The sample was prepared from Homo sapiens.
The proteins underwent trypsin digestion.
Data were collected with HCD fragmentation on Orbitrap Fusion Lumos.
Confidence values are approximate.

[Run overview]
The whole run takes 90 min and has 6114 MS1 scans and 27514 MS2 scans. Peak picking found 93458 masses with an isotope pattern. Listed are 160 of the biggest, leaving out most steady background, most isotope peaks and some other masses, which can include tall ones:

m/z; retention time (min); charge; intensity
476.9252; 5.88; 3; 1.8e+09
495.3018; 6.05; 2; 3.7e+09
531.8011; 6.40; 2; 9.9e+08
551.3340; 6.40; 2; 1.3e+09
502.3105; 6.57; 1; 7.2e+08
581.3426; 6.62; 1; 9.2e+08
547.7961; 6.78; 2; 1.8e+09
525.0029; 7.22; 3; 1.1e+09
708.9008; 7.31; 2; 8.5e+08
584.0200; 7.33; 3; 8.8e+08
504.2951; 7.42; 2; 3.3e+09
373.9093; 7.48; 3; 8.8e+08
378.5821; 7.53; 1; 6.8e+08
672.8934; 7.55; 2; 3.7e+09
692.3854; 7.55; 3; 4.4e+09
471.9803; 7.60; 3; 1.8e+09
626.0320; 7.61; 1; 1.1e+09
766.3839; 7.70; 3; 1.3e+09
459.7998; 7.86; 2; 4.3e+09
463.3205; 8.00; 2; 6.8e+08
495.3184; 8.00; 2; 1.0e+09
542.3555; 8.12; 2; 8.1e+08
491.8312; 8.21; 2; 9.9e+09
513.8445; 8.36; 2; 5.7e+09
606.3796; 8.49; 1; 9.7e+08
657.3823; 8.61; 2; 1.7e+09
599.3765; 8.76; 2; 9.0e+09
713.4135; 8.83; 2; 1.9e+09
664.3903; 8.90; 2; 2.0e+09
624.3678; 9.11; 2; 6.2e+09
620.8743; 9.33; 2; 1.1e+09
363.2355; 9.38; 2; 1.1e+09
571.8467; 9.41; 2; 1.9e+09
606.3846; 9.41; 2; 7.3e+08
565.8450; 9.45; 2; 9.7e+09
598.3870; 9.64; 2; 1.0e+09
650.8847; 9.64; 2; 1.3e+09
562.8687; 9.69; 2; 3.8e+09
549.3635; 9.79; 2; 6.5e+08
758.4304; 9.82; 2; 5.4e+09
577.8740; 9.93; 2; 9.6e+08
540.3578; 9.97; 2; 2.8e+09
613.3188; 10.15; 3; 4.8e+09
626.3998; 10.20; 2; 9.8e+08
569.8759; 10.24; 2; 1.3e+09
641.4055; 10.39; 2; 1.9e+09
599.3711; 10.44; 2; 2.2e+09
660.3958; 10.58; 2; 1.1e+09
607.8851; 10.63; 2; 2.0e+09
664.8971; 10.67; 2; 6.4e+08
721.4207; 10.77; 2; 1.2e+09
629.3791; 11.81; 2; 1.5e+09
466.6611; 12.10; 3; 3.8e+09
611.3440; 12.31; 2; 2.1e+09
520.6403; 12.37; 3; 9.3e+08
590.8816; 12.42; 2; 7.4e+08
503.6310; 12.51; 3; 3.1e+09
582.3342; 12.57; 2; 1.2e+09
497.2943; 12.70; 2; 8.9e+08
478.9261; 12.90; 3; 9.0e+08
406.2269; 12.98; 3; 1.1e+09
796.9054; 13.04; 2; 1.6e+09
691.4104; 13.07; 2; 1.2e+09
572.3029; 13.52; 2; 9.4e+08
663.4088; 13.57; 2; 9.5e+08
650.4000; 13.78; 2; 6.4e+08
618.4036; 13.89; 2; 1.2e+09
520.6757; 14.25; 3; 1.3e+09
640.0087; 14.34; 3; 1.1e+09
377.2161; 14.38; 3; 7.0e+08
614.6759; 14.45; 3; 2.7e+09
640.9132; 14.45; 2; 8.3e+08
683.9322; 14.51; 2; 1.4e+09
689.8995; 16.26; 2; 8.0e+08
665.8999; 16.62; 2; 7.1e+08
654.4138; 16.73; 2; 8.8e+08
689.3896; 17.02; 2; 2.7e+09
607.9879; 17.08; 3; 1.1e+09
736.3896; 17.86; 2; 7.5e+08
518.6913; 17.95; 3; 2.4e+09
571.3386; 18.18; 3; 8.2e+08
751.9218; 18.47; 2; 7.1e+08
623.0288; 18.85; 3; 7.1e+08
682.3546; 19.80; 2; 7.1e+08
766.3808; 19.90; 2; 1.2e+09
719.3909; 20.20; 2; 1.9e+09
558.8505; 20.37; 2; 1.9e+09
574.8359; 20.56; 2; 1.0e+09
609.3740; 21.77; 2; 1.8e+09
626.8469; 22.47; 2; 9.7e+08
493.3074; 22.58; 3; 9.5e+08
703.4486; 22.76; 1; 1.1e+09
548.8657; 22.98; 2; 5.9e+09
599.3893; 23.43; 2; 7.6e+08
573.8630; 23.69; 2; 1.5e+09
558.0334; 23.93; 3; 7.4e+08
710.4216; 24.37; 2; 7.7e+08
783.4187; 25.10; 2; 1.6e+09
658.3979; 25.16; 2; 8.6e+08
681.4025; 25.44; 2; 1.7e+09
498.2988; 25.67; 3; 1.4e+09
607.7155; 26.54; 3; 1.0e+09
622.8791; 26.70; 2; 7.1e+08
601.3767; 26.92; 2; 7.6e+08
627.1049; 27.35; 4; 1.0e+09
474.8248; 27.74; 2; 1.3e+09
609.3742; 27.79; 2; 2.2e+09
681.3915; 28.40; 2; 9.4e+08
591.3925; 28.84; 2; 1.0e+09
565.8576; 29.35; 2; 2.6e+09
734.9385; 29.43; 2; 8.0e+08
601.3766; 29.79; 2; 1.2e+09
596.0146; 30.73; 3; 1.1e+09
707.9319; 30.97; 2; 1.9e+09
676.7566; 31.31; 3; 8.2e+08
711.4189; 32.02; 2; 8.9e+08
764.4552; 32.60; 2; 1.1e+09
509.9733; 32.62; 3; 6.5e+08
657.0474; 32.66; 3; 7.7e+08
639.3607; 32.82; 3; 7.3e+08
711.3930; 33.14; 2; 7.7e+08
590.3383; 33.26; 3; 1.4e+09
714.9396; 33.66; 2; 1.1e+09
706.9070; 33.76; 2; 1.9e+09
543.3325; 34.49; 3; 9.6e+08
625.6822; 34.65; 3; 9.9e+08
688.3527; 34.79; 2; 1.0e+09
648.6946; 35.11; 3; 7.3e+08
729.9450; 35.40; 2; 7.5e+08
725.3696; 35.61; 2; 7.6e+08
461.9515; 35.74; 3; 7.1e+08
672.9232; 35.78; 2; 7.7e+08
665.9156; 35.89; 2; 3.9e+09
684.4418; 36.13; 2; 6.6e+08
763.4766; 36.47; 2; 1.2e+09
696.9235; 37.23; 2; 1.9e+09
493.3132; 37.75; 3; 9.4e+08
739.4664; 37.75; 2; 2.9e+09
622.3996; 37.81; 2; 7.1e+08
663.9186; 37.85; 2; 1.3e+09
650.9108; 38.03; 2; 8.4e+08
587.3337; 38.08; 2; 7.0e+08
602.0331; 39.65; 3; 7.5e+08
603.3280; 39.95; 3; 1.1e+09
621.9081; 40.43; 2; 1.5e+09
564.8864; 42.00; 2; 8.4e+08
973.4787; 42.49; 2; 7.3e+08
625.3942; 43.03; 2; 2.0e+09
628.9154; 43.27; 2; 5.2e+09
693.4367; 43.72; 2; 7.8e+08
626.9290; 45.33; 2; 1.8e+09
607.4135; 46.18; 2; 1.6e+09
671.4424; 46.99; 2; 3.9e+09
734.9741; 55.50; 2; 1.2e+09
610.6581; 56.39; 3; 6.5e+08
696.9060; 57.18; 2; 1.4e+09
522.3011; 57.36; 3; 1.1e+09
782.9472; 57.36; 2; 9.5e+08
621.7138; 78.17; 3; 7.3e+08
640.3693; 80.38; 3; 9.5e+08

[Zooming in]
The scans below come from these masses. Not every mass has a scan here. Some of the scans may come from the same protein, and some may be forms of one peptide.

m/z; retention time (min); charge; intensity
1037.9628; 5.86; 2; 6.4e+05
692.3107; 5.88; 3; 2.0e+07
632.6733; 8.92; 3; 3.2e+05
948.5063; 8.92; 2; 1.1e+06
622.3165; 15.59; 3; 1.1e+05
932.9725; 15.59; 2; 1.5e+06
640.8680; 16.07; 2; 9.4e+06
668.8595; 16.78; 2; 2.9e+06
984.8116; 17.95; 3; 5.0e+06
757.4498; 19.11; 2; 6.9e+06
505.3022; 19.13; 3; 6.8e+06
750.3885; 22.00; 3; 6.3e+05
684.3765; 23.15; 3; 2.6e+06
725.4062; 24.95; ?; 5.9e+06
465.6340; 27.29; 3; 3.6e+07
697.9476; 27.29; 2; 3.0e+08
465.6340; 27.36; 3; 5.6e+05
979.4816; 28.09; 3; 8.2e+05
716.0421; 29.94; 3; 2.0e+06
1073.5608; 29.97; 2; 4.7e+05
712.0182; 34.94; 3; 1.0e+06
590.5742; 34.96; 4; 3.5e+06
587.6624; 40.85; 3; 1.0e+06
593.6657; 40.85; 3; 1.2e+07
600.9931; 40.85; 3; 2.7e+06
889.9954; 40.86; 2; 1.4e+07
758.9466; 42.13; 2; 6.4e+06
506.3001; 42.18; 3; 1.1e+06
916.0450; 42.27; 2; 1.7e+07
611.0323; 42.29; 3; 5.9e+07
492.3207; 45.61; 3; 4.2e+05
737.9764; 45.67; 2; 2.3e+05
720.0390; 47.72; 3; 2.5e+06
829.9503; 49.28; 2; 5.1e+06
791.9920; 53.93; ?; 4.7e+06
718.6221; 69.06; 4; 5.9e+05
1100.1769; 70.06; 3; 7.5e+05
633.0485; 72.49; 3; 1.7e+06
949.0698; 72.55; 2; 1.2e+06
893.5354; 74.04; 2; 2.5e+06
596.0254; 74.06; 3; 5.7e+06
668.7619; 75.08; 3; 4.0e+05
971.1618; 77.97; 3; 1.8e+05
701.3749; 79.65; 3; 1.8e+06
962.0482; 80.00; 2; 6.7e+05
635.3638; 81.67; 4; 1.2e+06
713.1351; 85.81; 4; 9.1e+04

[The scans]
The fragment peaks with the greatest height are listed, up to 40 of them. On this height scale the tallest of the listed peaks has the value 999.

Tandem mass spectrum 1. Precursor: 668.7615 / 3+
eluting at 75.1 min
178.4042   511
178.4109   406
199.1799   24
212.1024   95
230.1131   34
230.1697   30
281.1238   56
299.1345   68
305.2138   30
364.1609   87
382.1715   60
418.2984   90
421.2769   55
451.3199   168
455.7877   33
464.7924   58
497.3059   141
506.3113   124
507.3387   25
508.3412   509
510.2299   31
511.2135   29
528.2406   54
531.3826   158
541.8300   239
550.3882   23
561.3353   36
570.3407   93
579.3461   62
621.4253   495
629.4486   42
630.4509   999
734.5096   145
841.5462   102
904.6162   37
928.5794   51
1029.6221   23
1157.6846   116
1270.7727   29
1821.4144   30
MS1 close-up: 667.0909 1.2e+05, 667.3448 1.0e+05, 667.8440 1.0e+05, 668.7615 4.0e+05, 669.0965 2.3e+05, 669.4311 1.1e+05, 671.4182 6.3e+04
Match: (tmtpro)-IIVPNSTAGLIIGK(tmtpro), uncertain; or (tmtpro)-LIVPNSTAGLIIGK(tmtpro), uncertain
I/L variants: identical fragment masses.
Explained peaks (best match): int PN 212.10, int TAG 230.11, int PNS-18 281.12, int PNS 299.13, cleaved tag 305.21, b1 418.30, y1 451.32, y2 508.34, int PNSTAG 528.24, b2 531.38, y3 621.43, b3 630.45, y4 734.51, b5 841.55, y6 904.62, b6 928.58, b7 1029.62, b9 1157.68, b10 1270.77

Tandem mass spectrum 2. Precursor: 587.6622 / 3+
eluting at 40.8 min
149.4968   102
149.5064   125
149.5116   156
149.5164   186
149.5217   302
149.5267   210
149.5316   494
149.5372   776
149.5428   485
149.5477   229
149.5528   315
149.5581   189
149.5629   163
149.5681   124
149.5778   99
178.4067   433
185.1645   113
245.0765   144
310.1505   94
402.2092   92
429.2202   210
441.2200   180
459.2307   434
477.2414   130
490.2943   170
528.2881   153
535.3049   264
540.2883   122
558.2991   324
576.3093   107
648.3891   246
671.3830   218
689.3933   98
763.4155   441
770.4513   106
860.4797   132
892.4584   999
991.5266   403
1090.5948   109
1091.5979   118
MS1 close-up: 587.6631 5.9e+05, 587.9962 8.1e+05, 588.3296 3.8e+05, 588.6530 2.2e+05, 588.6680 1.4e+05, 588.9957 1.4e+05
Match: unknown

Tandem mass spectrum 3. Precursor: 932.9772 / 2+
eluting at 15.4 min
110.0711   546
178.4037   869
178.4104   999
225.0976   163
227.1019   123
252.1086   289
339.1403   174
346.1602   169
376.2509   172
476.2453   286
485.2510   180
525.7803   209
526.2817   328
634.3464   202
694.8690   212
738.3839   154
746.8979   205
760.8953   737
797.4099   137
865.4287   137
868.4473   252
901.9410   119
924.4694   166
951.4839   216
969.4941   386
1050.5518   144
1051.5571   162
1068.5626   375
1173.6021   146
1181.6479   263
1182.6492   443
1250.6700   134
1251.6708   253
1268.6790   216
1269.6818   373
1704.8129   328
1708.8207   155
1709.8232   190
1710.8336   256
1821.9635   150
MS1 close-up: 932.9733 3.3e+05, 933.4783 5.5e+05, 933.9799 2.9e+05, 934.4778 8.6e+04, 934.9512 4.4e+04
Match: (tmtpro)-ASGNYATVISHNPET, probable
Explained peaks: imm(H) 110.07, int SHN 339.14, y3 346.16, b1 376.25, b4 634.35, b5 797.41, b6 868.45, b7-18 951.48, b7 969.49, b8-18 1050.55, b8-18 M+1 1051.56, b8 1068.56, b9 1181.65, b10-18 1250.67, b10 1268.68

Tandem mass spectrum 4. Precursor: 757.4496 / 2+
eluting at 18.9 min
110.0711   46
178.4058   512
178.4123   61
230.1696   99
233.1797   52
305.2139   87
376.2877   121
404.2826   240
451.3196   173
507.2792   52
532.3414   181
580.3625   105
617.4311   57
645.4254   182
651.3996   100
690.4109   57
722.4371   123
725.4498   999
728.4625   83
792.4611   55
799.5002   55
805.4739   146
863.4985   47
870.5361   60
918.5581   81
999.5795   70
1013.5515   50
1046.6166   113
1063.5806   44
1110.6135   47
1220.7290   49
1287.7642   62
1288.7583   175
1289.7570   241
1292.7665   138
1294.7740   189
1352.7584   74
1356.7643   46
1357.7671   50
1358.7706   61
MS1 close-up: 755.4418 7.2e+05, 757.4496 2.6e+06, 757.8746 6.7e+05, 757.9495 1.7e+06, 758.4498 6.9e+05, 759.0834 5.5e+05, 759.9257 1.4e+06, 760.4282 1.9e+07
Match: (tmtpro)-VQLM(ox)AAEK(tmtpro), secure
Explained peaks: cleaved tag 305.21, a1 376.29, b1 404.28, y1 451.32, b2 532.34, y2 580.36, a3 617.43, b3 645.43, y3 651.40, y4 722.44, parent-64^2+ 725.45, b4-64 728.46, b4 792.46, b5-64 799.50, y5-64 805.47, b5 863.50, b6-64 870.54, y6-64 918.56, b7-64 999.58, y7-64 1046.62, b7 1063.58, y7 1110.61

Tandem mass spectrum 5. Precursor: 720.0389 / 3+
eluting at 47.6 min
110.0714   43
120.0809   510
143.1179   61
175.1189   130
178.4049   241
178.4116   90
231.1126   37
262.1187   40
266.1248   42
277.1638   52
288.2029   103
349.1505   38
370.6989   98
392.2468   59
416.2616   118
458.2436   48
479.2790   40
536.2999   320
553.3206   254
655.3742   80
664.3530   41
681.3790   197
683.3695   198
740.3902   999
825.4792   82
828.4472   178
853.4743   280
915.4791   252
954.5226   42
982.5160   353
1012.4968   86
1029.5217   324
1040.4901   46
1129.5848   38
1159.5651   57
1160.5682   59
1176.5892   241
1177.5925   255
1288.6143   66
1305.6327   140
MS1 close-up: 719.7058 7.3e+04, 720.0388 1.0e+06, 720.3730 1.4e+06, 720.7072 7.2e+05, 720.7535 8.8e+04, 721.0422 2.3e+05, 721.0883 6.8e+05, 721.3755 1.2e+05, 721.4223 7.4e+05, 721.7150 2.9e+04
Match: (tmtpro)-SSGFGLEFNSFQHQLR, secure
Explained peaks: imm(H) 110.07, imm(F) 120.08, y1 175.12, int FN 262.12, int QH 266.12, y4^2+ 277.16, y2 288.20, int FNS 349.15, b1 392.25, y3 416.26, y7^2+ 458.24, b2 479.28, b3 536.30, y4 553.32, a4 655.37, y5-17 664.35, y5 681.38, b4 683.37, b5 740.39, a6 825.48, y6 828.45, b6 853.47, y7 915.48, a7 954.52, b7 982.52, y8-17 1012.50, y8 1029.52, b8 1129.58, y9-17 1159.57, y9-17 M+1 1160.57, y9 1176.59, y9 M+1 1177.59, y10-17 1288.61, y10 1305.63

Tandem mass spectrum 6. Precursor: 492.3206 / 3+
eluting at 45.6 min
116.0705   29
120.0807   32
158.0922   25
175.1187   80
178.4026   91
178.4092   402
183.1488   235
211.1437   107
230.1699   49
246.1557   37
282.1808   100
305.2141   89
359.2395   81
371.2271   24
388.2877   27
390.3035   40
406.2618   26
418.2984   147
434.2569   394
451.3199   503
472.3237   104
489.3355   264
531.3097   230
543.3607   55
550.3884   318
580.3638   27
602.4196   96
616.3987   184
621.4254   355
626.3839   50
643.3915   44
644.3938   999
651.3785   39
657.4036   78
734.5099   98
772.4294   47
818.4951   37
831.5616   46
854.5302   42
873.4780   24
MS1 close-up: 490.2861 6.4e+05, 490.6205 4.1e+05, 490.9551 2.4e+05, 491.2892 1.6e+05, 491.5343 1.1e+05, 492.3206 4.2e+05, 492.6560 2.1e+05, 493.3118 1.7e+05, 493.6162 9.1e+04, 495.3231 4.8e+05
Match: (tmtpro)-EPLPLAVK(tmtpro), secure
Explained peaks: int PL-28 183.15, int PL 211.14, int PLA 282.18, cleaved tag 305.21, a1 406.26, b1 434.26, y1 451.32, b2 531.31, y2 550.39, a3 616.40, y3 621.43, b3-18 626.38, b3 644.39, y4 734.51, y5 831.56, b5 854.53

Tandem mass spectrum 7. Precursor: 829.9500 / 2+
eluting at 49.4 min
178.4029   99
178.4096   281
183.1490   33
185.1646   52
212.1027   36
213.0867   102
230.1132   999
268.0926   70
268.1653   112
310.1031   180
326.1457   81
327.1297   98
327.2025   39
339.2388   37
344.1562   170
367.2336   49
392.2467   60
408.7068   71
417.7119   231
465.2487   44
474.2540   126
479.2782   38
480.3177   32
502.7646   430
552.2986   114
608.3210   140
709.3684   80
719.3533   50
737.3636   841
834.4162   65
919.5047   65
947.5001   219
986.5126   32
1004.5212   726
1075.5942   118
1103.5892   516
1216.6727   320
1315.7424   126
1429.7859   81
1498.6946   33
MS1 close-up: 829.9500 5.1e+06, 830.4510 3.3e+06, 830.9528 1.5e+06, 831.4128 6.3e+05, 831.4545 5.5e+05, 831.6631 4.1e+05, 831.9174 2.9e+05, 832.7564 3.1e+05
Match: (tmtpro)-SSEEPLGVLVNPN, secure
Explained peaks: y2-18 212.10, y2-17 213.09, y2 230.11, int PLG 268.17, y3-18 326.15, y3-17 327.13, int LVN 327.20, y3 344.16, int PLGV 367.23, b1 392.25, b2 479.28, int PLGVL 480.32, b3 608.32, a4 709.37, b4-18 719.35, b4 737.36, b5 834.42, a6 919.50, b6 947.50, b7-18 986.51, b7 1004.52, a8 1075.59, b8 1103.59, b9 1216.67, b10 1315.74, b11 1429.79

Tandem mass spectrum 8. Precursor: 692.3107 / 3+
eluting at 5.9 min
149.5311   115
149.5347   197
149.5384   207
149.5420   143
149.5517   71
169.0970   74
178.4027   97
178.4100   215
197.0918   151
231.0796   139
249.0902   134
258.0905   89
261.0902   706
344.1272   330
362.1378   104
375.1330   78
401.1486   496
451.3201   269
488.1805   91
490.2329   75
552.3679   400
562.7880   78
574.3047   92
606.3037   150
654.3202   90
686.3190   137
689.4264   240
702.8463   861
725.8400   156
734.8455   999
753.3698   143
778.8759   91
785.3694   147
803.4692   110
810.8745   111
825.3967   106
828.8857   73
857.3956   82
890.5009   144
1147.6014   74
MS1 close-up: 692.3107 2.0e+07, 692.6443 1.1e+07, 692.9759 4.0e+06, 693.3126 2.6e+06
Match: (ac)-AM(ox)TGSTPC(cam)SSM(ox)SNHTK(tmtpro), secure
Explained peaks: b2-64 197.09, int M(ox)T-18 231.08, int M(ox)T 249.09, int PC(cam) 258.09, b2 261.09, b3-18 344.13, b3 362.14, b4-18 401.15, y1 451.32, b5-18 488.18, y2 552.37, y7^2+ 562.79, y8-64^2+ 574.30, y8^2+ 606.30, y9-64^2+ 654.32, y9^2+ 686.32, y3 689.43, y10-64^2+ 702.85, y10-18^2+ 725.84, y10^2+ 734.85, y11-64^2+ 753.37, y11^2+ 785.37, y4 803.47, y13-64^2+ 825.40, y12^2+ 828.89, y13^2+ 857.40, y5 890.50, y8-64 1147.60

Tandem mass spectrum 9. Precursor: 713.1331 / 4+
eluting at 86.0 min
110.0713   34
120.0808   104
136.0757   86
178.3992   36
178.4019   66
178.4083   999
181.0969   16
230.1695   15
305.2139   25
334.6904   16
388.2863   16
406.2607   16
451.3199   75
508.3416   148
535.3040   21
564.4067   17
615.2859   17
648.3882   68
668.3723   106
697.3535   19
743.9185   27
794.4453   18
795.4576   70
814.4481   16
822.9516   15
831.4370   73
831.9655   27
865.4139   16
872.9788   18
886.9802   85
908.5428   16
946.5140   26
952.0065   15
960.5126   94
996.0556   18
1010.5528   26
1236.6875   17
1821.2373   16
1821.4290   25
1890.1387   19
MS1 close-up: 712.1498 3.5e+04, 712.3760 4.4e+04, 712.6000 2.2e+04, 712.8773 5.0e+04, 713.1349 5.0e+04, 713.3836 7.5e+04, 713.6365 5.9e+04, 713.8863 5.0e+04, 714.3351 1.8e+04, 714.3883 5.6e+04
Match: (tmtpro)-TELFIAAEGIHTGQFVYC(cam)GK(tmtpro), secure
Explained peaks: imm(H) 110.07, imm(F) 120.08, imm(Y) 136.08, cleaved tag 305.21, y3^2+ 334.69, b1 406.26, y1 451.32, y2 508.34, b2 535.30, b3 648.39, y3 668.37, b11^2+ 743.92, b12^2+ 794.45, b4 795.46, b13^2+ 822.95, y4 831.44, b14^2+ 886.98, b5 908.54, b15-17^2+ 952.01, b15^2+ 960.51, b9 1236.69

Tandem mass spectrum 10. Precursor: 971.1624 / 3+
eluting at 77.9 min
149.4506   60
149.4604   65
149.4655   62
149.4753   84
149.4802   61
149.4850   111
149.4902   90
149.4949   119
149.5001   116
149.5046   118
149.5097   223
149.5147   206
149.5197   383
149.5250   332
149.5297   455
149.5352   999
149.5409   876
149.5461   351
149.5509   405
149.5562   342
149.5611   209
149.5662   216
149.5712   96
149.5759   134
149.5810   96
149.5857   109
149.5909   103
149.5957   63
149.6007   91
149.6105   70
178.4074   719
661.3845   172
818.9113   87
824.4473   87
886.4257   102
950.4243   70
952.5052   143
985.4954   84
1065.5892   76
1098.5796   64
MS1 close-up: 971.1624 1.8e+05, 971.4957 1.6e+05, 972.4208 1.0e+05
Match: (tmtpro)-GEAVYQIGVEDNGLLVGLAEEEM(ox)R, uncertain
Explained peaks: b4 661.38, b5 824.45, y16-18^2+ 886.43, y8 950.42, b6 952.51, y9-64 985.50, b7 1065.59, y10-64 1098.58

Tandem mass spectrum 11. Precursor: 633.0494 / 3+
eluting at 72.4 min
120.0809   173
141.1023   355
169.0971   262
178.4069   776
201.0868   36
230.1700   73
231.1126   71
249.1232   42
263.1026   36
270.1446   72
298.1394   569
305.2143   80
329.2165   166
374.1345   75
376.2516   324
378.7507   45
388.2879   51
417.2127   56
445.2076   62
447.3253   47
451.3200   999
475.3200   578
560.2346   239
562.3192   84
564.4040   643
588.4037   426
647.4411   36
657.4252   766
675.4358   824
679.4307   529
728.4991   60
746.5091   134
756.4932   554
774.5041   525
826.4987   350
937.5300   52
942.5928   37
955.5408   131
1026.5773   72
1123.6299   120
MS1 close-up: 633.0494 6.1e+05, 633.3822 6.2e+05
Match: (tmtpro)-AVISVPAEFDLK(tmtpro), secure
Explained peaks: imm(F) 120.08, int PA-28 141.10, int PA 169.10, int AE 201.09, int FD 263.10, int PAE 298.14, cleaved tag 305.21, b1 376.25, int PAEF 445.21, a2 447.33, y1 451.32, b2 475.32, int PAEFD 560.23, y7^2+ 562.32, y2 564.40, b3 588.40, a4 647.44, b4-18 657.43, b4 675.44, y3 679.43, a5 746.51, b5-18 756.49, b5 774.50, y4 826.50, y5-18 937.53, b7 942.59, y5 955.54, y6 1026.58, y7 1123.63

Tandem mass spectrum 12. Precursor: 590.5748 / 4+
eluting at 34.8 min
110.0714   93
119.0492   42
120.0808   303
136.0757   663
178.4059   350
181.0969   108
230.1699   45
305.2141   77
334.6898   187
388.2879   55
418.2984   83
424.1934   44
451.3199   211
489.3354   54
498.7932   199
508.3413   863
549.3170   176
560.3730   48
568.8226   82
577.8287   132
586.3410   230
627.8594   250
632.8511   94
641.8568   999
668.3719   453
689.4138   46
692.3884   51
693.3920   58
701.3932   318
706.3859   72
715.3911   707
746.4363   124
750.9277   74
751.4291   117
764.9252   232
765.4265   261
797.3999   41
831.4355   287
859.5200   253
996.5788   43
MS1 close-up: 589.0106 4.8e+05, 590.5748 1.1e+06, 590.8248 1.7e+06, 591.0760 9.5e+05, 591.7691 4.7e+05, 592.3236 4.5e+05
Against scan 9, this peptide measures about 490.23 Da lighter. Recurring here: that scan's y1, y2, y3, y3^2+ and y4. Moved by the same mass, divided by the ion's charge: scan 9's b5 to 418.30 (b1 here), b11^2+ to 498.79 (b7^2+ here), b12^2+ to 549.32 (b8^2+ here), b13^2+ to 577.83 (b9^2+ here), b14^2+ to 641.86 (b10^2+ here).
Match: (tmtpro)-IAAEGIHTGQFVYC(cam)GK(tmtpro), secure
Explained peaks: imm(H) 110.07, imm(F) 120.08, imm(Y) 136.08, cleaved tag 305.21, y3^2+ 334.69, b1 418.30, int HTGQ 424.19, y1 451.32, b2 489.34, b7^2+ 498.79, y2 508.34, b8^2+ 549.32, b3 560.37, b9-18^2+ 568.82, b9^2+ 577.83, b10-18^2+ 632.85, b10^2+ 641.86, y3 668.37, b4 689.41, b11-18^2+ 706.39, b11^2+ 715.39, b5 746.44, b12^2+ 764.93, b12^2+ M+1 765.43, y4 831.44, b6 859.52, b7 996.58

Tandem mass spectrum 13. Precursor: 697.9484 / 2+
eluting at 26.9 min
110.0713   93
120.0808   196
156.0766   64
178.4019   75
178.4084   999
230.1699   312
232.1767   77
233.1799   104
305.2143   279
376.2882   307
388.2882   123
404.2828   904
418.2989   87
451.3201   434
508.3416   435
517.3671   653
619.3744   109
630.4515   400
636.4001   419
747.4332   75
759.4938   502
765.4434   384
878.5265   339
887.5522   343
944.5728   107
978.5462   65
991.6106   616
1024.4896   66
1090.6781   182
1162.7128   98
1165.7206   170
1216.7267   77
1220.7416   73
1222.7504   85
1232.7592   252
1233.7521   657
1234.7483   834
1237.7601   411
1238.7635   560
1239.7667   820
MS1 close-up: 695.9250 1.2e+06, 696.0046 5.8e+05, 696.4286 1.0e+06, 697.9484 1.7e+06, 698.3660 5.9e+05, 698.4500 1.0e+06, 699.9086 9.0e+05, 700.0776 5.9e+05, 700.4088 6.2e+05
Match: (tmtpro)-VLLEQGK(tmtpro), secure
Explained peaks: cleaved tag 305.21, a1 376.29, b1 404.28, y1 451.32, y2 508.34, b2 517.37, y3-17 619.37, b3 630.45, y3 636.40, y4-18 747.43, b4 759.49, y4 765.44, y5 878.53, b5 887.55, b6 944.57, y6 991.61

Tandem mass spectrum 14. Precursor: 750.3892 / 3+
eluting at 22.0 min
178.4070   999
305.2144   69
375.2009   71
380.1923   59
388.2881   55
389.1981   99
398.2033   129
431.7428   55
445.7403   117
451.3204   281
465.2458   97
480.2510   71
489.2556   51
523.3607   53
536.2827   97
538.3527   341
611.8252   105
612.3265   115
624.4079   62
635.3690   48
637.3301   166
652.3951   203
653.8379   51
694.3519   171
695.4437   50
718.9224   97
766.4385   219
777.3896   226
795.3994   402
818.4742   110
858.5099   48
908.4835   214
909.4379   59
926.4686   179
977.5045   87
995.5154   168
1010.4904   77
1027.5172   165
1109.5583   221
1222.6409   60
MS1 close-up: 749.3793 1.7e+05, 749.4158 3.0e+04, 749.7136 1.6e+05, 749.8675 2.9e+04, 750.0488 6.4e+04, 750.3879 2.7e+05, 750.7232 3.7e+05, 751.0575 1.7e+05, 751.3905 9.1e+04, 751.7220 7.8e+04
Match: (tmtpro)-C(cam)ATGTLSNLTC(cam)NNSK(tmtpro), secure
Explained peaks: cleaved tag 305.21, y1 451.32, b1 465.25, b2 536.28, y2 538.35, y3-17 635.37, b3 637.33, y3 652.40, b4 694.35, y4 766.44, b5-18 777.39, b5 795.40, b6 908.48, y5-17 909.44, y5 926.47, b7-18 977.50, b7 995.52, y6-17 1010.49, y6 1027.52, b8 1109.56, b9 1222.64

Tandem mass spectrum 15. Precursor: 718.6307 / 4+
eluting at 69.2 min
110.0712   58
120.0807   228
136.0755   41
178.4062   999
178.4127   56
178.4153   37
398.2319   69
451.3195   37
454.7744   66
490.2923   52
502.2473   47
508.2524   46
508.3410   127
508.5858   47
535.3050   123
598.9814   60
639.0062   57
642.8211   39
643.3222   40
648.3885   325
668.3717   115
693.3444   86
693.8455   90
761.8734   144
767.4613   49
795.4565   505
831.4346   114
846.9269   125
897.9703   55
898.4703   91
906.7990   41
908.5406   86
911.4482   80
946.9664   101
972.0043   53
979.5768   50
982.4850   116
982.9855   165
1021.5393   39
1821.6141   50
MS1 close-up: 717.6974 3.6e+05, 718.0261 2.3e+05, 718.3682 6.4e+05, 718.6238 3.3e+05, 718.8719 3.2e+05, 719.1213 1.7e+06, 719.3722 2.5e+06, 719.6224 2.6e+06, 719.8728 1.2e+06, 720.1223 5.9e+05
Match: no reliable match

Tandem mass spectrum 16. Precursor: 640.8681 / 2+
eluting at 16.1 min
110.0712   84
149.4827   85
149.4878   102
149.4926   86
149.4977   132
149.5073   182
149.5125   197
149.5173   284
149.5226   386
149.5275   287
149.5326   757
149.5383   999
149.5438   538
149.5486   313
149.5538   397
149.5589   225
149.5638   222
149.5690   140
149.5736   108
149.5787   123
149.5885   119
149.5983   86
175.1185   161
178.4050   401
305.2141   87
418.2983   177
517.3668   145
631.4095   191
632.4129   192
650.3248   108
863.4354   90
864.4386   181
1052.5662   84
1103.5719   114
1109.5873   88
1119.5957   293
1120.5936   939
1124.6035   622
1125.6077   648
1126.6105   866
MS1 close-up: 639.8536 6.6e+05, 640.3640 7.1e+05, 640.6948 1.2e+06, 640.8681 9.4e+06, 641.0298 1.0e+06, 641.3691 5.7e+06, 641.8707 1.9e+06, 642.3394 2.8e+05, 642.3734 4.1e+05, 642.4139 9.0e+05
Match: (tmtpro)-LVNPSQYR, probable
Explained peaks: y1 175.12, cleaved tag 305.21, b1 418.30, b2 517.37, b3 631.41, y5 650.32, y7 863.44

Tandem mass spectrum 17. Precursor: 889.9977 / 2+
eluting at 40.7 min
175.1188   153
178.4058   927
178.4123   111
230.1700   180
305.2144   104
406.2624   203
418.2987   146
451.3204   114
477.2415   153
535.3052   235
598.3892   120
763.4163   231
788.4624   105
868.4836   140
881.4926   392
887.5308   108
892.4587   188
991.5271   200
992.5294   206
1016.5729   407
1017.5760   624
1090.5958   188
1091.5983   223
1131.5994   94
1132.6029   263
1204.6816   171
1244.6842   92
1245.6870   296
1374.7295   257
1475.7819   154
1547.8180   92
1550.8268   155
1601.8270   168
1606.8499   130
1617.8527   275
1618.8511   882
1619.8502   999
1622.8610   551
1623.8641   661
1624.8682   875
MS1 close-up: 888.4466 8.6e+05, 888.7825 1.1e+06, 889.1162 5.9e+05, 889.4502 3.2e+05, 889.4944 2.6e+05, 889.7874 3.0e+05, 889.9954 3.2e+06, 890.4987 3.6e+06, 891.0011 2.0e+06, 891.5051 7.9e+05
Match: (tmtpro)-TEIDEVVLVGGSTR, secure
Explained peaks: y1 175.12, cleaved tag 305.21, b1 406.26, y5 477.24, b2 535.31, b4 763.42, y8 788.46, y9 887.53, b5 892.46, b6 991.53, b6 M+1 992.53, y10 1016.57, b7 1090.60, b7 M+1 1091.60, y11 1131.60, y12 1244.68

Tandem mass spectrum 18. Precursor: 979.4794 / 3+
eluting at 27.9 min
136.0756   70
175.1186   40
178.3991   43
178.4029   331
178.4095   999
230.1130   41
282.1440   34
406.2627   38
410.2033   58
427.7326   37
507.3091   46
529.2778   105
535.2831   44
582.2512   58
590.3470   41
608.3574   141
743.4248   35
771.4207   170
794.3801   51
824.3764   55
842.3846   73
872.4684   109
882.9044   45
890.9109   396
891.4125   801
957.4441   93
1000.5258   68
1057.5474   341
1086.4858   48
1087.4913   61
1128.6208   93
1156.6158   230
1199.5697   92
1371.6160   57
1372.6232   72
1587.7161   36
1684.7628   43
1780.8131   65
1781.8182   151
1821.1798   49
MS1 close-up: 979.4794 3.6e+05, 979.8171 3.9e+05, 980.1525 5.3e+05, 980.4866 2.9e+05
Match: (tmtpro)-TTTYTQGVPPSQGDLEYQMSTTAR, secure
Explained peaks: imm(Y) 136.08, y1 175.12, int TQ 230.11, int PPS 282.14, b1 406.26, int PPSQ 410.20, b2 507.31, y5 535.28, int PPSQGD 582.25, b3-18 590.35, b3 608.36, a4 743.42, b4 771.42, y7 794.38, y15^2+ 842.38, b5 872.47, y16^2+ 890.91, y16^2+ M+1 891.41, y8 957.44, b6 1000.53, b7 1057.55, y9 1086.49, y9 M+1 1087.49, a8 1128.62, b8 1156.62, y10 1199.57, y12 1371.62, y12 M+1 1372.62, y16 1780.81

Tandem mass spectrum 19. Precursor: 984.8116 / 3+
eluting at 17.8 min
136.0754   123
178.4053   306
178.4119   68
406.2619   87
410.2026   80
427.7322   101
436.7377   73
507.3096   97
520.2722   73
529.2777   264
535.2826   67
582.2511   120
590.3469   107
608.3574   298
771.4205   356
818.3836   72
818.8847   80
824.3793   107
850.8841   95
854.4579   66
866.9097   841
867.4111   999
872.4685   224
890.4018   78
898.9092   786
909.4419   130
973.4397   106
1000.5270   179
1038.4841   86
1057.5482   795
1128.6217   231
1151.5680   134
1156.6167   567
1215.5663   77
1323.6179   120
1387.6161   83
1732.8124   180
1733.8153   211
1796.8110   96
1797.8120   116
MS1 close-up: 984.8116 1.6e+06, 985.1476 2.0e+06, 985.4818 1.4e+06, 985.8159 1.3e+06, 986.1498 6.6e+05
Relative to scan 18, the neutral mass is about 16.00 Da heavier. Recurring here: that scan's b2, b3, b4, b5, b6, b7, b8 and y5. Shifted by that mass, divided by the ion's charge: scan 18's y8 to 973.44, y10 to 1215.57, y12 to 1387.62, y16 to 1796.81, y16^2+ to 898.91.
Match: (tmtpro)-TTTYTQGVPPSQGDLEYQM(ox)STTAR, secure
Explained peaks: imm(Y) 136.08, b1 406.26, int PPSQ 410.20, b2 507.31, y5 535.28, int PPSQGD 582.25, b3-18 590.35, b3 608.36, b4 771.42, b5-18 854.46, y16-64^2+ 866.91, y16-64^2+ M+1 867.41, b5 872.47, y16-17^2+ 890.40, y16^2+ 898.91, y8-64 909.44, y8 973.44, b6 1000.53, y9-64 1038.48, b7 1057.55, a8 1128.62, y10-64 1151.57, b8 1156.62, y10 1215.57, y12-64 1323.62, y12 1387.62, y16-64 1732.81, y16-64 M+1 1733.82, y16 1796.81, y16 M+1 1797.81

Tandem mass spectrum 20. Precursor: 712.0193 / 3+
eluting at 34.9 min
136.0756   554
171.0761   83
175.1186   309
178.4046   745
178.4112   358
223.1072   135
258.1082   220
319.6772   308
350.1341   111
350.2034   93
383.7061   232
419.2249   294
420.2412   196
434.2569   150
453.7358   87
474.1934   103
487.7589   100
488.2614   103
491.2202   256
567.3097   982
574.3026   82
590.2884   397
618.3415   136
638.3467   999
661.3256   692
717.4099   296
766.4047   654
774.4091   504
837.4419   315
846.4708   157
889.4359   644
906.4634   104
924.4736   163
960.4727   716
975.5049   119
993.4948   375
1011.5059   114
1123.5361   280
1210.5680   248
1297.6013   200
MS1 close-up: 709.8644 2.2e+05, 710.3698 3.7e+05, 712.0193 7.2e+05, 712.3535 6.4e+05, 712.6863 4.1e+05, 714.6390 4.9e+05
Match: (tmtpro)-DFAQASSYADIAVNSDR, secure
Explained peaks: imm(Y) 136.08, y1 175.12, int YAD 350.13, b1 420.24, y4-17 474.19, y4 491.22, b2 567.31, y5 590.29, b3 638.35, y6 661.33, b4 766.40, y7 774.41, b5 837.44, y8 889.44, b6-18 906.46, b6 924.47, y9 960.47, b7-18 993.49, b7 1011.51, y10 1123.54, y11 1210.57, y12 1297.60

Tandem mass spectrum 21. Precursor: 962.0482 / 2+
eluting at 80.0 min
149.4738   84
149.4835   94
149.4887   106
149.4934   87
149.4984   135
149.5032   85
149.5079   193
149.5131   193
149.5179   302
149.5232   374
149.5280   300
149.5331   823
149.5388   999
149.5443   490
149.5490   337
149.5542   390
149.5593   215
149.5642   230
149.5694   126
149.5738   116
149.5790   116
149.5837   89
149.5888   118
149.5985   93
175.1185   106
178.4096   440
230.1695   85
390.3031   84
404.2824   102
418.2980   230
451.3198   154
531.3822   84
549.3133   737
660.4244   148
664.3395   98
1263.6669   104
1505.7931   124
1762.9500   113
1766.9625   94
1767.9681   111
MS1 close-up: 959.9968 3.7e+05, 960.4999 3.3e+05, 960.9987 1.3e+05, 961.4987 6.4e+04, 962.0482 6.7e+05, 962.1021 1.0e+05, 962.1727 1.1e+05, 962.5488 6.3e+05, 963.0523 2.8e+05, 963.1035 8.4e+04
Match: (tmtpro)-LLELQSIGTN(deam)NFLR, probable
Explained peaks: y1 175.12, a1 390.30, b1 418.30, b2 531.38, y4 549.31, b3 660.42, y5 664.34, y11 1263.67, y13 1505.79

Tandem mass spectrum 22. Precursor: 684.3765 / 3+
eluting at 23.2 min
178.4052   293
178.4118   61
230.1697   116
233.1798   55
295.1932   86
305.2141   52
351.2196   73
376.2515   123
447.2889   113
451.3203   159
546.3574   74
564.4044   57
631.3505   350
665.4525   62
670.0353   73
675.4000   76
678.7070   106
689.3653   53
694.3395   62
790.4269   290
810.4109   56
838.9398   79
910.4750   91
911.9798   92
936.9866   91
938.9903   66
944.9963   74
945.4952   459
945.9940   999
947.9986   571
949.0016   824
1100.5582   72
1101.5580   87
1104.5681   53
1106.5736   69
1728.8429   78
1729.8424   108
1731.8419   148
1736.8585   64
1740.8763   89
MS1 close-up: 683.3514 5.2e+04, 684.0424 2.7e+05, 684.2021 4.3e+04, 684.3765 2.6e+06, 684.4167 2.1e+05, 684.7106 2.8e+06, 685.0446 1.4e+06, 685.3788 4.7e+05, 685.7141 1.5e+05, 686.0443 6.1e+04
Match: (tmtpro)-AAVEDSGTTVETIK(tmtpro), carrying a sodium ion in place of a proton (+21.982 Da) at an undetermined site, probable
Explained peaks: cleaved tag 305.21, b1 376.25, b2 447.29, y1 451.32, b3 546.36, y2 564.40, y9^2+ 631.35, y3 665.45, b4 675.40, parent-17^3+ 678.71, b5 790.43

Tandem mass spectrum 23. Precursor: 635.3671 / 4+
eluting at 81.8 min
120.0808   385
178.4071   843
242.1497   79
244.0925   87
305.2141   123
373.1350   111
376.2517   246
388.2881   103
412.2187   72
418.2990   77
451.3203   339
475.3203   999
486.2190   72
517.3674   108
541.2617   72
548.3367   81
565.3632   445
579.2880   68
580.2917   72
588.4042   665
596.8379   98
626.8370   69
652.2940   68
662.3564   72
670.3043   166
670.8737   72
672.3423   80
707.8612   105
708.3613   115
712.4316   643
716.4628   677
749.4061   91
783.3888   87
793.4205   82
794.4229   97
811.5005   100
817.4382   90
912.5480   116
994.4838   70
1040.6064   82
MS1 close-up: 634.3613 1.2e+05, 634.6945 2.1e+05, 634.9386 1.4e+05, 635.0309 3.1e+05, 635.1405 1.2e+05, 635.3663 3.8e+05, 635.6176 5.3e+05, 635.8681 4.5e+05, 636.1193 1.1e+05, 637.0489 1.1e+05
Match: (tmtpro)-AVLQPSINEEIQTVFNK(tmtpro), secure
Explained peaks: imm(F) 120.08, int LQ 242.15, int NE 244.09, cleaved tag 305.21, int NEE 373.14, b1 376.25, int PSIN 412.22, y1 451.32, b2 475.32, int INEE 486.22, int PSINE 541.26, y2-17 548.34, y2 565.36, b3 588.40, int PSINEE 670.30, y3 712.43, b4 716.46, y4 811.50, y5 912.55, y6 1040.61

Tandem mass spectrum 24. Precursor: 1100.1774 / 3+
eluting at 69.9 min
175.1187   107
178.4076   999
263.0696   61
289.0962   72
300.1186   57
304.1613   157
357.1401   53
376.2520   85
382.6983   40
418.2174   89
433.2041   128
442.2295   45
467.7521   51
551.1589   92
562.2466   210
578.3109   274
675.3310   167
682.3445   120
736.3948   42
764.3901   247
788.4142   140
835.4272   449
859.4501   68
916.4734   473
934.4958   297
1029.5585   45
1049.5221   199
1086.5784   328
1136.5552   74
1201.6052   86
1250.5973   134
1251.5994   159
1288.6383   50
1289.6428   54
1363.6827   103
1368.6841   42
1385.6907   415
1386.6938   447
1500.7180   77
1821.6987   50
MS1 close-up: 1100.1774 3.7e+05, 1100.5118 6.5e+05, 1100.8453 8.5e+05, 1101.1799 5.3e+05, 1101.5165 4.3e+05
Match: (tmtpro)-ASDWAVDSNLC(cam)GAM(ox)DPSDGIGALIEEER, secure
Explained peaks: y1 175.12, int M(ox)D 263.07, int C(cam)GA 289.10, int DPS 300.12, y2 304.16, int PSDG 357.14, b1 376.25, y3 433.20, y4 562.25, b3 578.31, y5 675.33, a4 736.39, b4 764.39, y6 788.41, b5 835.43, y7 859.45, y8 916.47, b6 934.50, y9 1029.56, b7 1049.52, y10 1086.58, b8 1136.56, y11 1201.61, b9 1250.60, b9 M+1 1251.60, y12 1288.64, y12 M+1 1289.64, b10 1363.68, y13 1385.69, y13 M+1 1386.69, y14 1500.72

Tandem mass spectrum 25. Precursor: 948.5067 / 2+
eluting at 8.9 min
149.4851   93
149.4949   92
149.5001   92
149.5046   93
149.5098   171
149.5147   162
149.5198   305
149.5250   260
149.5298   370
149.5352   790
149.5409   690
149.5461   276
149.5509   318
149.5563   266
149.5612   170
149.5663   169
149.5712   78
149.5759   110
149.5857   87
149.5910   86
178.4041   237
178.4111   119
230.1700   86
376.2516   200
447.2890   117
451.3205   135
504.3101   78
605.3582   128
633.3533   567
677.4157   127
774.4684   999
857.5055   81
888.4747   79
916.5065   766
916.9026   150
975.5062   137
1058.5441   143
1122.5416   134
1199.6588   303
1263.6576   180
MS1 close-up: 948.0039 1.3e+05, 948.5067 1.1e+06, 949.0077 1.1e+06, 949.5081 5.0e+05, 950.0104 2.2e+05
Match: (tmtpro)-AAGEPGTSM(ox)PPEK(tmtpro), secure
Explained peaks: b1 376.25, b2 447.29, y1 451.32, b3 504.31, a4 605.36, b4 633.35, y3 677.42, y4 774.47, y5-64 857.51, b7 888.47, parent-64^2+ 916.51, b8 975.51, b9-64 1058.54, b9 1122.54, y9-64 1199.66, y9 1263.66

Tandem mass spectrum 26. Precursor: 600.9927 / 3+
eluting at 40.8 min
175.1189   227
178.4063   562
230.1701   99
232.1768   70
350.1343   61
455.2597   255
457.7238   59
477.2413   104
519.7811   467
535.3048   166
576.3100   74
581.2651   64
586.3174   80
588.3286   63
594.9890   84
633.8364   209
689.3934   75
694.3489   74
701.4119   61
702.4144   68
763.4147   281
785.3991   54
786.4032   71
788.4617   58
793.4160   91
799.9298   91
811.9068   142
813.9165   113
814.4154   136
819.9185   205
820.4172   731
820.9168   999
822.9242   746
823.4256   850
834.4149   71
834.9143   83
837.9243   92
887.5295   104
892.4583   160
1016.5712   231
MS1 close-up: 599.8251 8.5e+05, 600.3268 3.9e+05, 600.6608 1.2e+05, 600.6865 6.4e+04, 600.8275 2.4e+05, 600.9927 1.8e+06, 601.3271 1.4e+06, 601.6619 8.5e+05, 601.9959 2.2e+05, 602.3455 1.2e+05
Compared with scan 17, this peptide measures about 21.98 Da heavier. Shared peaks include scan 17's b2, y1, y5, y8, y9 and y10. Moved by the same mass: that scan's b4 to 785.40.
Match: (tmtpro)-TEIDEVVLVGGSTR, carrying a sodium ion in place of a proton (+21.982 Da) at an undetermined site, probable
Explained peaks: y1 175.12, y5 477.24, b2 535.30, y6 576.31, parent-18^3+ 594.99, y12^2+ 633.84, y7 689.39, b4 785.40, y8 788.46, y9 887.53, y10 1016.57

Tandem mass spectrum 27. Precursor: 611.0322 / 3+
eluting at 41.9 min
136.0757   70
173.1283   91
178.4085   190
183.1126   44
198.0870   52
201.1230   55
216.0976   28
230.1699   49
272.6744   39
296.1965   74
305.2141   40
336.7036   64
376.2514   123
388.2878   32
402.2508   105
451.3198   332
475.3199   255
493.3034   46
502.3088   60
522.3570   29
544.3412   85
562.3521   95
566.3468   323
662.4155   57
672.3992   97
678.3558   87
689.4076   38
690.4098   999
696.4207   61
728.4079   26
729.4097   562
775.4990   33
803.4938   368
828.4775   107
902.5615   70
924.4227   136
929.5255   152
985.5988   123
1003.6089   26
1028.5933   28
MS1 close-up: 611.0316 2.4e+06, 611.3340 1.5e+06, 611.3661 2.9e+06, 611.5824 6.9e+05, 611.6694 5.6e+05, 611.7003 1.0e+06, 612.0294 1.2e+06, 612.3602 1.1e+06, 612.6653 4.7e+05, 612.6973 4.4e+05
Match: (tmtpro)-AVSQIVTVYDK(tmtpro), secure
Explained peaks: imm(Y) 136.08, int VT-28 173.13, int VT-18 183.11, int SQ-18 198.09, int VT 201.12, int SQ 216.10, cleaved tag 305.21, b1 376.25, y1 451.32, b2 475.32, b3-18 544.34, b3 562.35, y2 566.35, a4 662.42, b4-18 672.40, b4 690.41, y3 729.41, a5 775.50, b5 803.49, y4 828.48, b6 902.56, y5 929.53, b7-18 985.60, b7 1003.61, y6 1028.59

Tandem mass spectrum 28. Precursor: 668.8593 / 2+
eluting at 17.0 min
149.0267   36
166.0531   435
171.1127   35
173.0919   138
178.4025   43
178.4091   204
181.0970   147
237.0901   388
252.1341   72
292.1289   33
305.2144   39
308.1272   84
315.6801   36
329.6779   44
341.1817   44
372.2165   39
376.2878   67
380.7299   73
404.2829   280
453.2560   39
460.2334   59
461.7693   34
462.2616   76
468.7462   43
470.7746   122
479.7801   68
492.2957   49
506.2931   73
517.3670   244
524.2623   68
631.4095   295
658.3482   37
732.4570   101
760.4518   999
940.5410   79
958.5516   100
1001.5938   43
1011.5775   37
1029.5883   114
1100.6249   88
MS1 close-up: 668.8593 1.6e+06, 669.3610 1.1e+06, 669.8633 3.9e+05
Match: (tmtpro)-VINEPTAAAM(ox), secure
Explained peaks: y1 166.05, y2-64 173.09, y2 237.09, cleaved tag 305.21, y3 308.13, int PTAA 341.18, a1 376.29, b1 404.28, b2 517.37, b3 631.41, a4 732.46, b4 760.45, b6-18 940.54, b6 958.55, a7 1001.59, b7-18 1011.58, b7 1029.59, b8 1100.62

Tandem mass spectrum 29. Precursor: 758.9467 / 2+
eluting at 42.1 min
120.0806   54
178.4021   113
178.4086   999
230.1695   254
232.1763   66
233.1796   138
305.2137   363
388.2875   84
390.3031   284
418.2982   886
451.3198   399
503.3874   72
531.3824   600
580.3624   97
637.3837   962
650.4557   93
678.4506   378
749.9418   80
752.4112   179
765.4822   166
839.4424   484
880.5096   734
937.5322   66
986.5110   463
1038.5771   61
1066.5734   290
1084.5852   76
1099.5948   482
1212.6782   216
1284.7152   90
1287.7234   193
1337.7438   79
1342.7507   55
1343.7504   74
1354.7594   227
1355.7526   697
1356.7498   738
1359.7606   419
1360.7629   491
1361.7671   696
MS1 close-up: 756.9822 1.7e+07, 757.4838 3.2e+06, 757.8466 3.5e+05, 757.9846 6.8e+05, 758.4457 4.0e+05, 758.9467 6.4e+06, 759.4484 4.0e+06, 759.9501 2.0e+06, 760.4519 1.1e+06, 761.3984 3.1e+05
Match: (tmtpro)-LLFSDGEK(tmtpro), secure
Explained peaks: imm(F) 120.08, cleaved tag 305.21, a1 390.30, b1 418.30, y1 451.32, a2 503.39, b2 531.38, y2 580.36, y3 637.38, a3 650.46, b3 678.45, parent-18^2+ 749.94, y4 752.41, b4 765.48, y5 839.44, b5 880.51, b6 937.53, y6 986.51, a7 1038.58, b7 1066.57, y7 1099.59

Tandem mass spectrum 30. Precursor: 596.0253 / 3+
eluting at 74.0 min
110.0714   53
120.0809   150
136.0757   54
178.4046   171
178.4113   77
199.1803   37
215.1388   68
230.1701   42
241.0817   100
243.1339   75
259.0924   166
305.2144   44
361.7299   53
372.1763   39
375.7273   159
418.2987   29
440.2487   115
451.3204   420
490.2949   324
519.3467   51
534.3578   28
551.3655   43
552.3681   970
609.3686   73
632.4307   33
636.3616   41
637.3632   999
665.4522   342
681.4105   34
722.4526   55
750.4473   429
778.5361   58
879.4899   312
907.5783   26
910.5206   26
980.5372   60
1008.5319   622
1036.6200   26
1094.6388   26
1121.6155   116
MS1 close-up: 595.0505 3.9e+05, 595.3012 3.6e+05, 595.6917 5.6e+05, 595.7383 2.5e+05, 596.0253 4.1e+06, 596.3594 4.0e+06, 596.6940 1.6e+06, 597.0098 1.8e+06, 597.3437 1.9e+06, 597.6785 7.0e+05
Match: (tmtpro)-GQFIEELITK(tmtpro), secure
Explained peaks: imm(F) 120.08, int IT 215.14, int EE-18 241.08, int IE 243.13, int EE 259.09, cleaved tag 305.21, int IEE 372.18, y1 451.32, b2 490.29, y2-18 534.36, y2 552.37, a3 609.37, b3 637.36, y3 665.45, a4 722.45, b4 750.45, y4 778.54, b5 879.49, y5 907.58, a6 980.54, b6 1008.53, y6 1036.62, b7 1121.62

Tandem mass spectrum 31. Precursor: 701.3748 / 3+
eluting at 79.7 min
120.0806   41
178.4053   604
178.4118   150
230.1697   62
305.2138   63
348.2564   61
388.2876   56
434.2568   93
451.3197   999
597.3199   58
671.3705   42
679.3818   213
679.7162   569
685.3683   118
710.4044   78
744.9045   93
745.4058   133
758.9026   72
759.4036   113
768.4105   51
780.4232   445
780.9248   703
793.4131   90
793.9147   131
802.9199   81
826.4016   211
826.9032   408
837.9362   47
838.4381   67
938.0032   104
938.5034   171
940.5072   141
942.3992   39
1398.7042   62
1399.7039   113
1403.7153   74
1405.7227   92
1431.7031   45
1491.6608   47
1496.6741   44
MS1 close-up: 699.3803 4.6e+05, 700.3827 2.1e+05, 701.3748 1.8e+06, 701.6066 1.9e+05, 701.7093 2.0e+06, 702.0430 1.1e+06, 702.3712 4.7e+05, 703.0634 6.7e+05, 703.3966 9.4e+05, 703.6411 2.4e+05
Match: no confident match

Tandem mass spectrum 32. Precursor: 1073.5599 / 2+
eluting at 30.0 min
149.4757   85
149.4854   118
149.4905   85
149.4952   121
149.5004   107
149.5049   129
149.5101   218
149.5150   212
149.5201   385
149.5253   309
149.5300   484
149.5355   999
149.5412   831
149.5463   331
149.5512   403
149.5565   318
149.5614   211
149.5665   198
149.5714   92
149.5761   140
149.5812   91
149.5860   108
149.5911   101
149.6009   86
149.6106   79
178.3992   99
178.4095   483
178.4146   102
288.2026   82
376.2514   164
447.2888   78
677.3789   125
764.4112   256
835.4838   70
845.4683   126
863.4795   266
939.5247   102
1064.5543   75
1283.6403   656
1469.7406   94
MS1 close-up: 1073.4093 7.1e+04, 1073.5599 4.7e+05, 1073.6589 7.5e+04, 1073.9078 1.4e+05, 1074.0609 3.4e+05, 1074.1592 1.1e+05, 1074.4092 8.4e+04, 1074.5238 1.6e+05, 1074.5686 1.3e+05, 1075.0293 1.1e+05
Match: (tmtpro)-AATESVPC(cam)SPSPLAGEIR, probable
Explained peaks: y2 288.20, b1 376.25, b2 447.29, b4 677.38, b5 764.41, a6 835.48, b6-18 845.47, b6 863.48, y9 939.52, parent-18^2+ 1064.55, y12 1283.64, y14 1469.74

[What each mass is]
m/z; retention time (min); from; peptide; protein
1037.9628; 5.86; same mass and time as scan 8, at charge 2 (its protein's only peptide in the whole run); (ac)-AM(ox)TGSTPC(cam)SSM(ox)SNHTK(tmtpro); STK38 (rests on one peptide)
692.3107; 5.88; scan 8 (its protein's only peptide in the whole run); (ac)-AM(ox)TGSTPC(cam)SSM(ox)SNHTK(tmtpro); STK38 (rests on one peptide)
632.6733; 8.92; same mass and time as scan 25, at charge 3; (tmtpro)-AAGEPGTSM(ox)PPEK(tmtpro); RNF20
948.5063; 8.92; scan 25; (tmtpro)-AAGEPGTSM(ox)PPEK(tmtpro); RNF20
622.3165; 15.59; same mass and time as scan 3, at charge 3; (tmtpro)-ASGNYATVISHNPET; RPL8
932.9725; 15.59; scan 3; (tmtpro)-ASGNYATVISHNPET; RPL8
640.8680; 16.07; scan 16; (tmtpro)-LVNPSQYR; GTPBP2
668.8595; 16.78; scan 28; (tmtpro)-VINEPTAAAM(ox); HSPA13
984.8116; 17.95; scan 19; (tmtpro)-TTTYTQGVPPSQGDLEYQM(ox)STTAR; JUP
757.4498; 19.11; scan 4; (tmtpro)-VQLM(ox)AAEK(tmtpro); RNF20
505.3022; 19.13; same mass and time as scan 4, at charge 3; (tmtpro)-VQLM(ox)AAEK(tmtpro); RNF20
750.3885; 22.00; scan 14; (tmtpro)-C(cam)ATGTLSNLTC(cam)NNSK(tmtpro); JUP
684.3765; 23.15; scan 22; (tmtpro)-AAVEDSGTTVETIK(tmtpro) + a sodium ion in place of a proton (+21.982 Da) (site open); RNF20
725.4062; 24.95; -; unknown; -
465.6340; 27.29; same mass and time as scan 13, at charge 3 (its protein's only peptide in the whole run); (tmtpro)-VLLEQGK(tmtpro); CS (rests on one peptide)
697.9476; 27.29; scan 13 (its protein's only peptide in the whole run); (tmtpro)-VLLEQGK(tmtpro); CS (rests on one peptide)
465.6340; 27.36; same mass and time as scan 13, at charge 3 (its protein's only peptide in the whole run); (tmtpro)-VLLEQGK(tmtpro); CS (rests on one peptide)
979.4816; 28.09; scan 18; (tmtpro)-TTTYTQGVPPSQGDLEYQMSTTAR; JUP
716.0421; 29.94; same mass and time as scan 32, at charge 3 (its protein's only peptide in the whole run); (tmtpro)-AATESVPC(cam)SPSPLAGEIR; C19orf47 (rests on one peptide)
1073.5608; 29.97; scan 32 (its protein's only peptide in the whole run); (tmtpro)-AATESVPC(cam)SPSPLAGEIR; C19orf47 (rests on one peptide)
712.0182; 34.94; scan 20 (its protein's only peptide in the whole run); (tmtpro)-DFAQASSYADIAVNSDR; IFT88 (rests on one peptide)
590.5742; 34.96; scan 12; (tmtpro)-IAAEGIHTGQFVYC(cam)GK(tmtpro); RPL8
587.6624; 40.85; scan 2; unknown; -
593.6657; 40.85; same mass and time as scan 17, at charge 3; (tmtpro)-TEIDEVVLVGGSTR; HSPA13
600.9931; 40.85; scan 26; (tmtpro)-TEIDEVVLVGGSTR with a sodium ion in place of a proton (+21.982 Da); the site is not settled; HSPA13
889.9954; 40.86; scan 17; (tmtpro)-TEIDEVVLVGGSTR; HSPA13
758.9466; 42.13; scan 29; (tmtpro)-LLFSDGEK(tmtpro); DNTTIP1
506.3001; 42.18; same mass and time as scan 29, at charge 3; (tmtpro)-LLFSDGEK(tmtpro); DNTTIP1
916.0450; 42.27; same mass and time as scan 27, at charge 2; (tmtpro)-AVSQIVTVYDK(tmtpro); RNF20
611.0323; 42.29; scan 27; (tmtpro)-AVSQIVTVYDK(tmtpro); RNF20
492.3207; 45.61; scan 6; (tmtpro)-EPLPLAVK(tmtpro); ABCA3
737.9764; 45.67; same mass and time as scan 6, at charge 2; (tmtpro)-EPLPLAVK(tmtpro); ABCA3
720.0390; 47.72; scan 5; (tmtpro)-SSGFGLEFNSFQHQLR; TRIP4
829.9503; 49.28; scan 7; (tmtpro)-SSEEPLGVLVNPN; TRIP4
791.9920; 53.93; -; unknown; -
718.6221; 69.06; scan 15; unknown; -
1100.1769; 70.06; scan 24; (tmtpro)-ASDWAVDSNLC(cam)GAM(ox)DPSDGIGALIEEER; ABCA3
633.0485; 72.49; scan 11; (tmtpro)-AVISVPAEFDLK(tmtpro); HSPA13
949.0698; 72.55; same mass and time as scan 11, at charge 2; (tmtpro)-AVISVPAEFDLK(tmtpro); HSPA13
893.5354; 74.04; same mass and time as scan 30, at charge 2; (tmtpro)-GQFIEELITK(tmtpro); TRIP4
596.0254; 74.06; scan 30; (tmtpro)-GQFIEELITK(tmtpro); TRIP4
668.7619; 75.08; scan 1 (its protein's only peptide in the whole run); (tmtpro)-IIVPNSTAGLIIGK(tmtpro) (I or L uncertain); NOVA1 (or a close relative) (rests on one peptide)
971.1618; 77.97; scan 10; (tmtpro)-GEAVYQIGVEDNGLLVGLAEEEM(ox)R (uncertain); GTPBP2, if the peptide is right
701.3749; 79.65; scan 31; unknown; -
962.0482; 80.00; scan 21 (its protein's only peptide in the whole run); (tmtpro)-LLELQSIGTN(deam)NFLR; LETM1 (rests on one peptide)
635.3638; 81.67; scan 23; (tmtpro)-AVLQPSINEEIQTVFNK(tmtpro); DNTTIP1
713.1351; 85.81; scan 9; (tmtpro)-TELFIAAEGIHTGQFVYC(cam)GK(tmtpro); RPL8

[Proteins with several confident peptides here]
- Scans 3, 9 and 12: 3 peptides of Large ribosomal subunit protein uL2 (RPL8, P62917). These scans cover residues 73-92 and 129-143 of its 257 residues.
- Scans 4, 22, 25 and 27: 4 peptides of E3 ubiquitin-protein ligase BRE1A (RNF20, Q5VTR2). These scans cover residues 9-21, 23-36, 184-194 and 661-668 of its 975 residues.
- Scans 5, 7 and 30: 3 peptides of Activating signal cointegrator 1 (TRIP4, Q15650). These scans cover residues 61-70, 371-383 and 406-421 of its 581 residues.
- Scans 6 and 24: 2 peptides of Phospholipid-transporting ATPase ABCA3 (ABCA3, Q99758). These scans cover residues 144-151 and 865-892 of its 1704 residues.
- Scans 11, 17, 26 and 28: 3 peptides of Heat shock 70 kDa protein 13 (HSPA13, P48723). These scans cover residues 170-181, 200-209 and 397-410 of its 471 residues.
- Scans 14, 18 and 19: 2 peptides of Junction plakoglobin (JUP, P14923). These scans cover residues 58-81 and 410-424 of its 745 residues.
- Scans 23 and 29: 2 peptides of Deoxynucleotidyltransferase terminal-interacting protein 1 (DNTTIP1, Q9H147). These scans cover residues 72-88 and 127-134 of its 329 residues.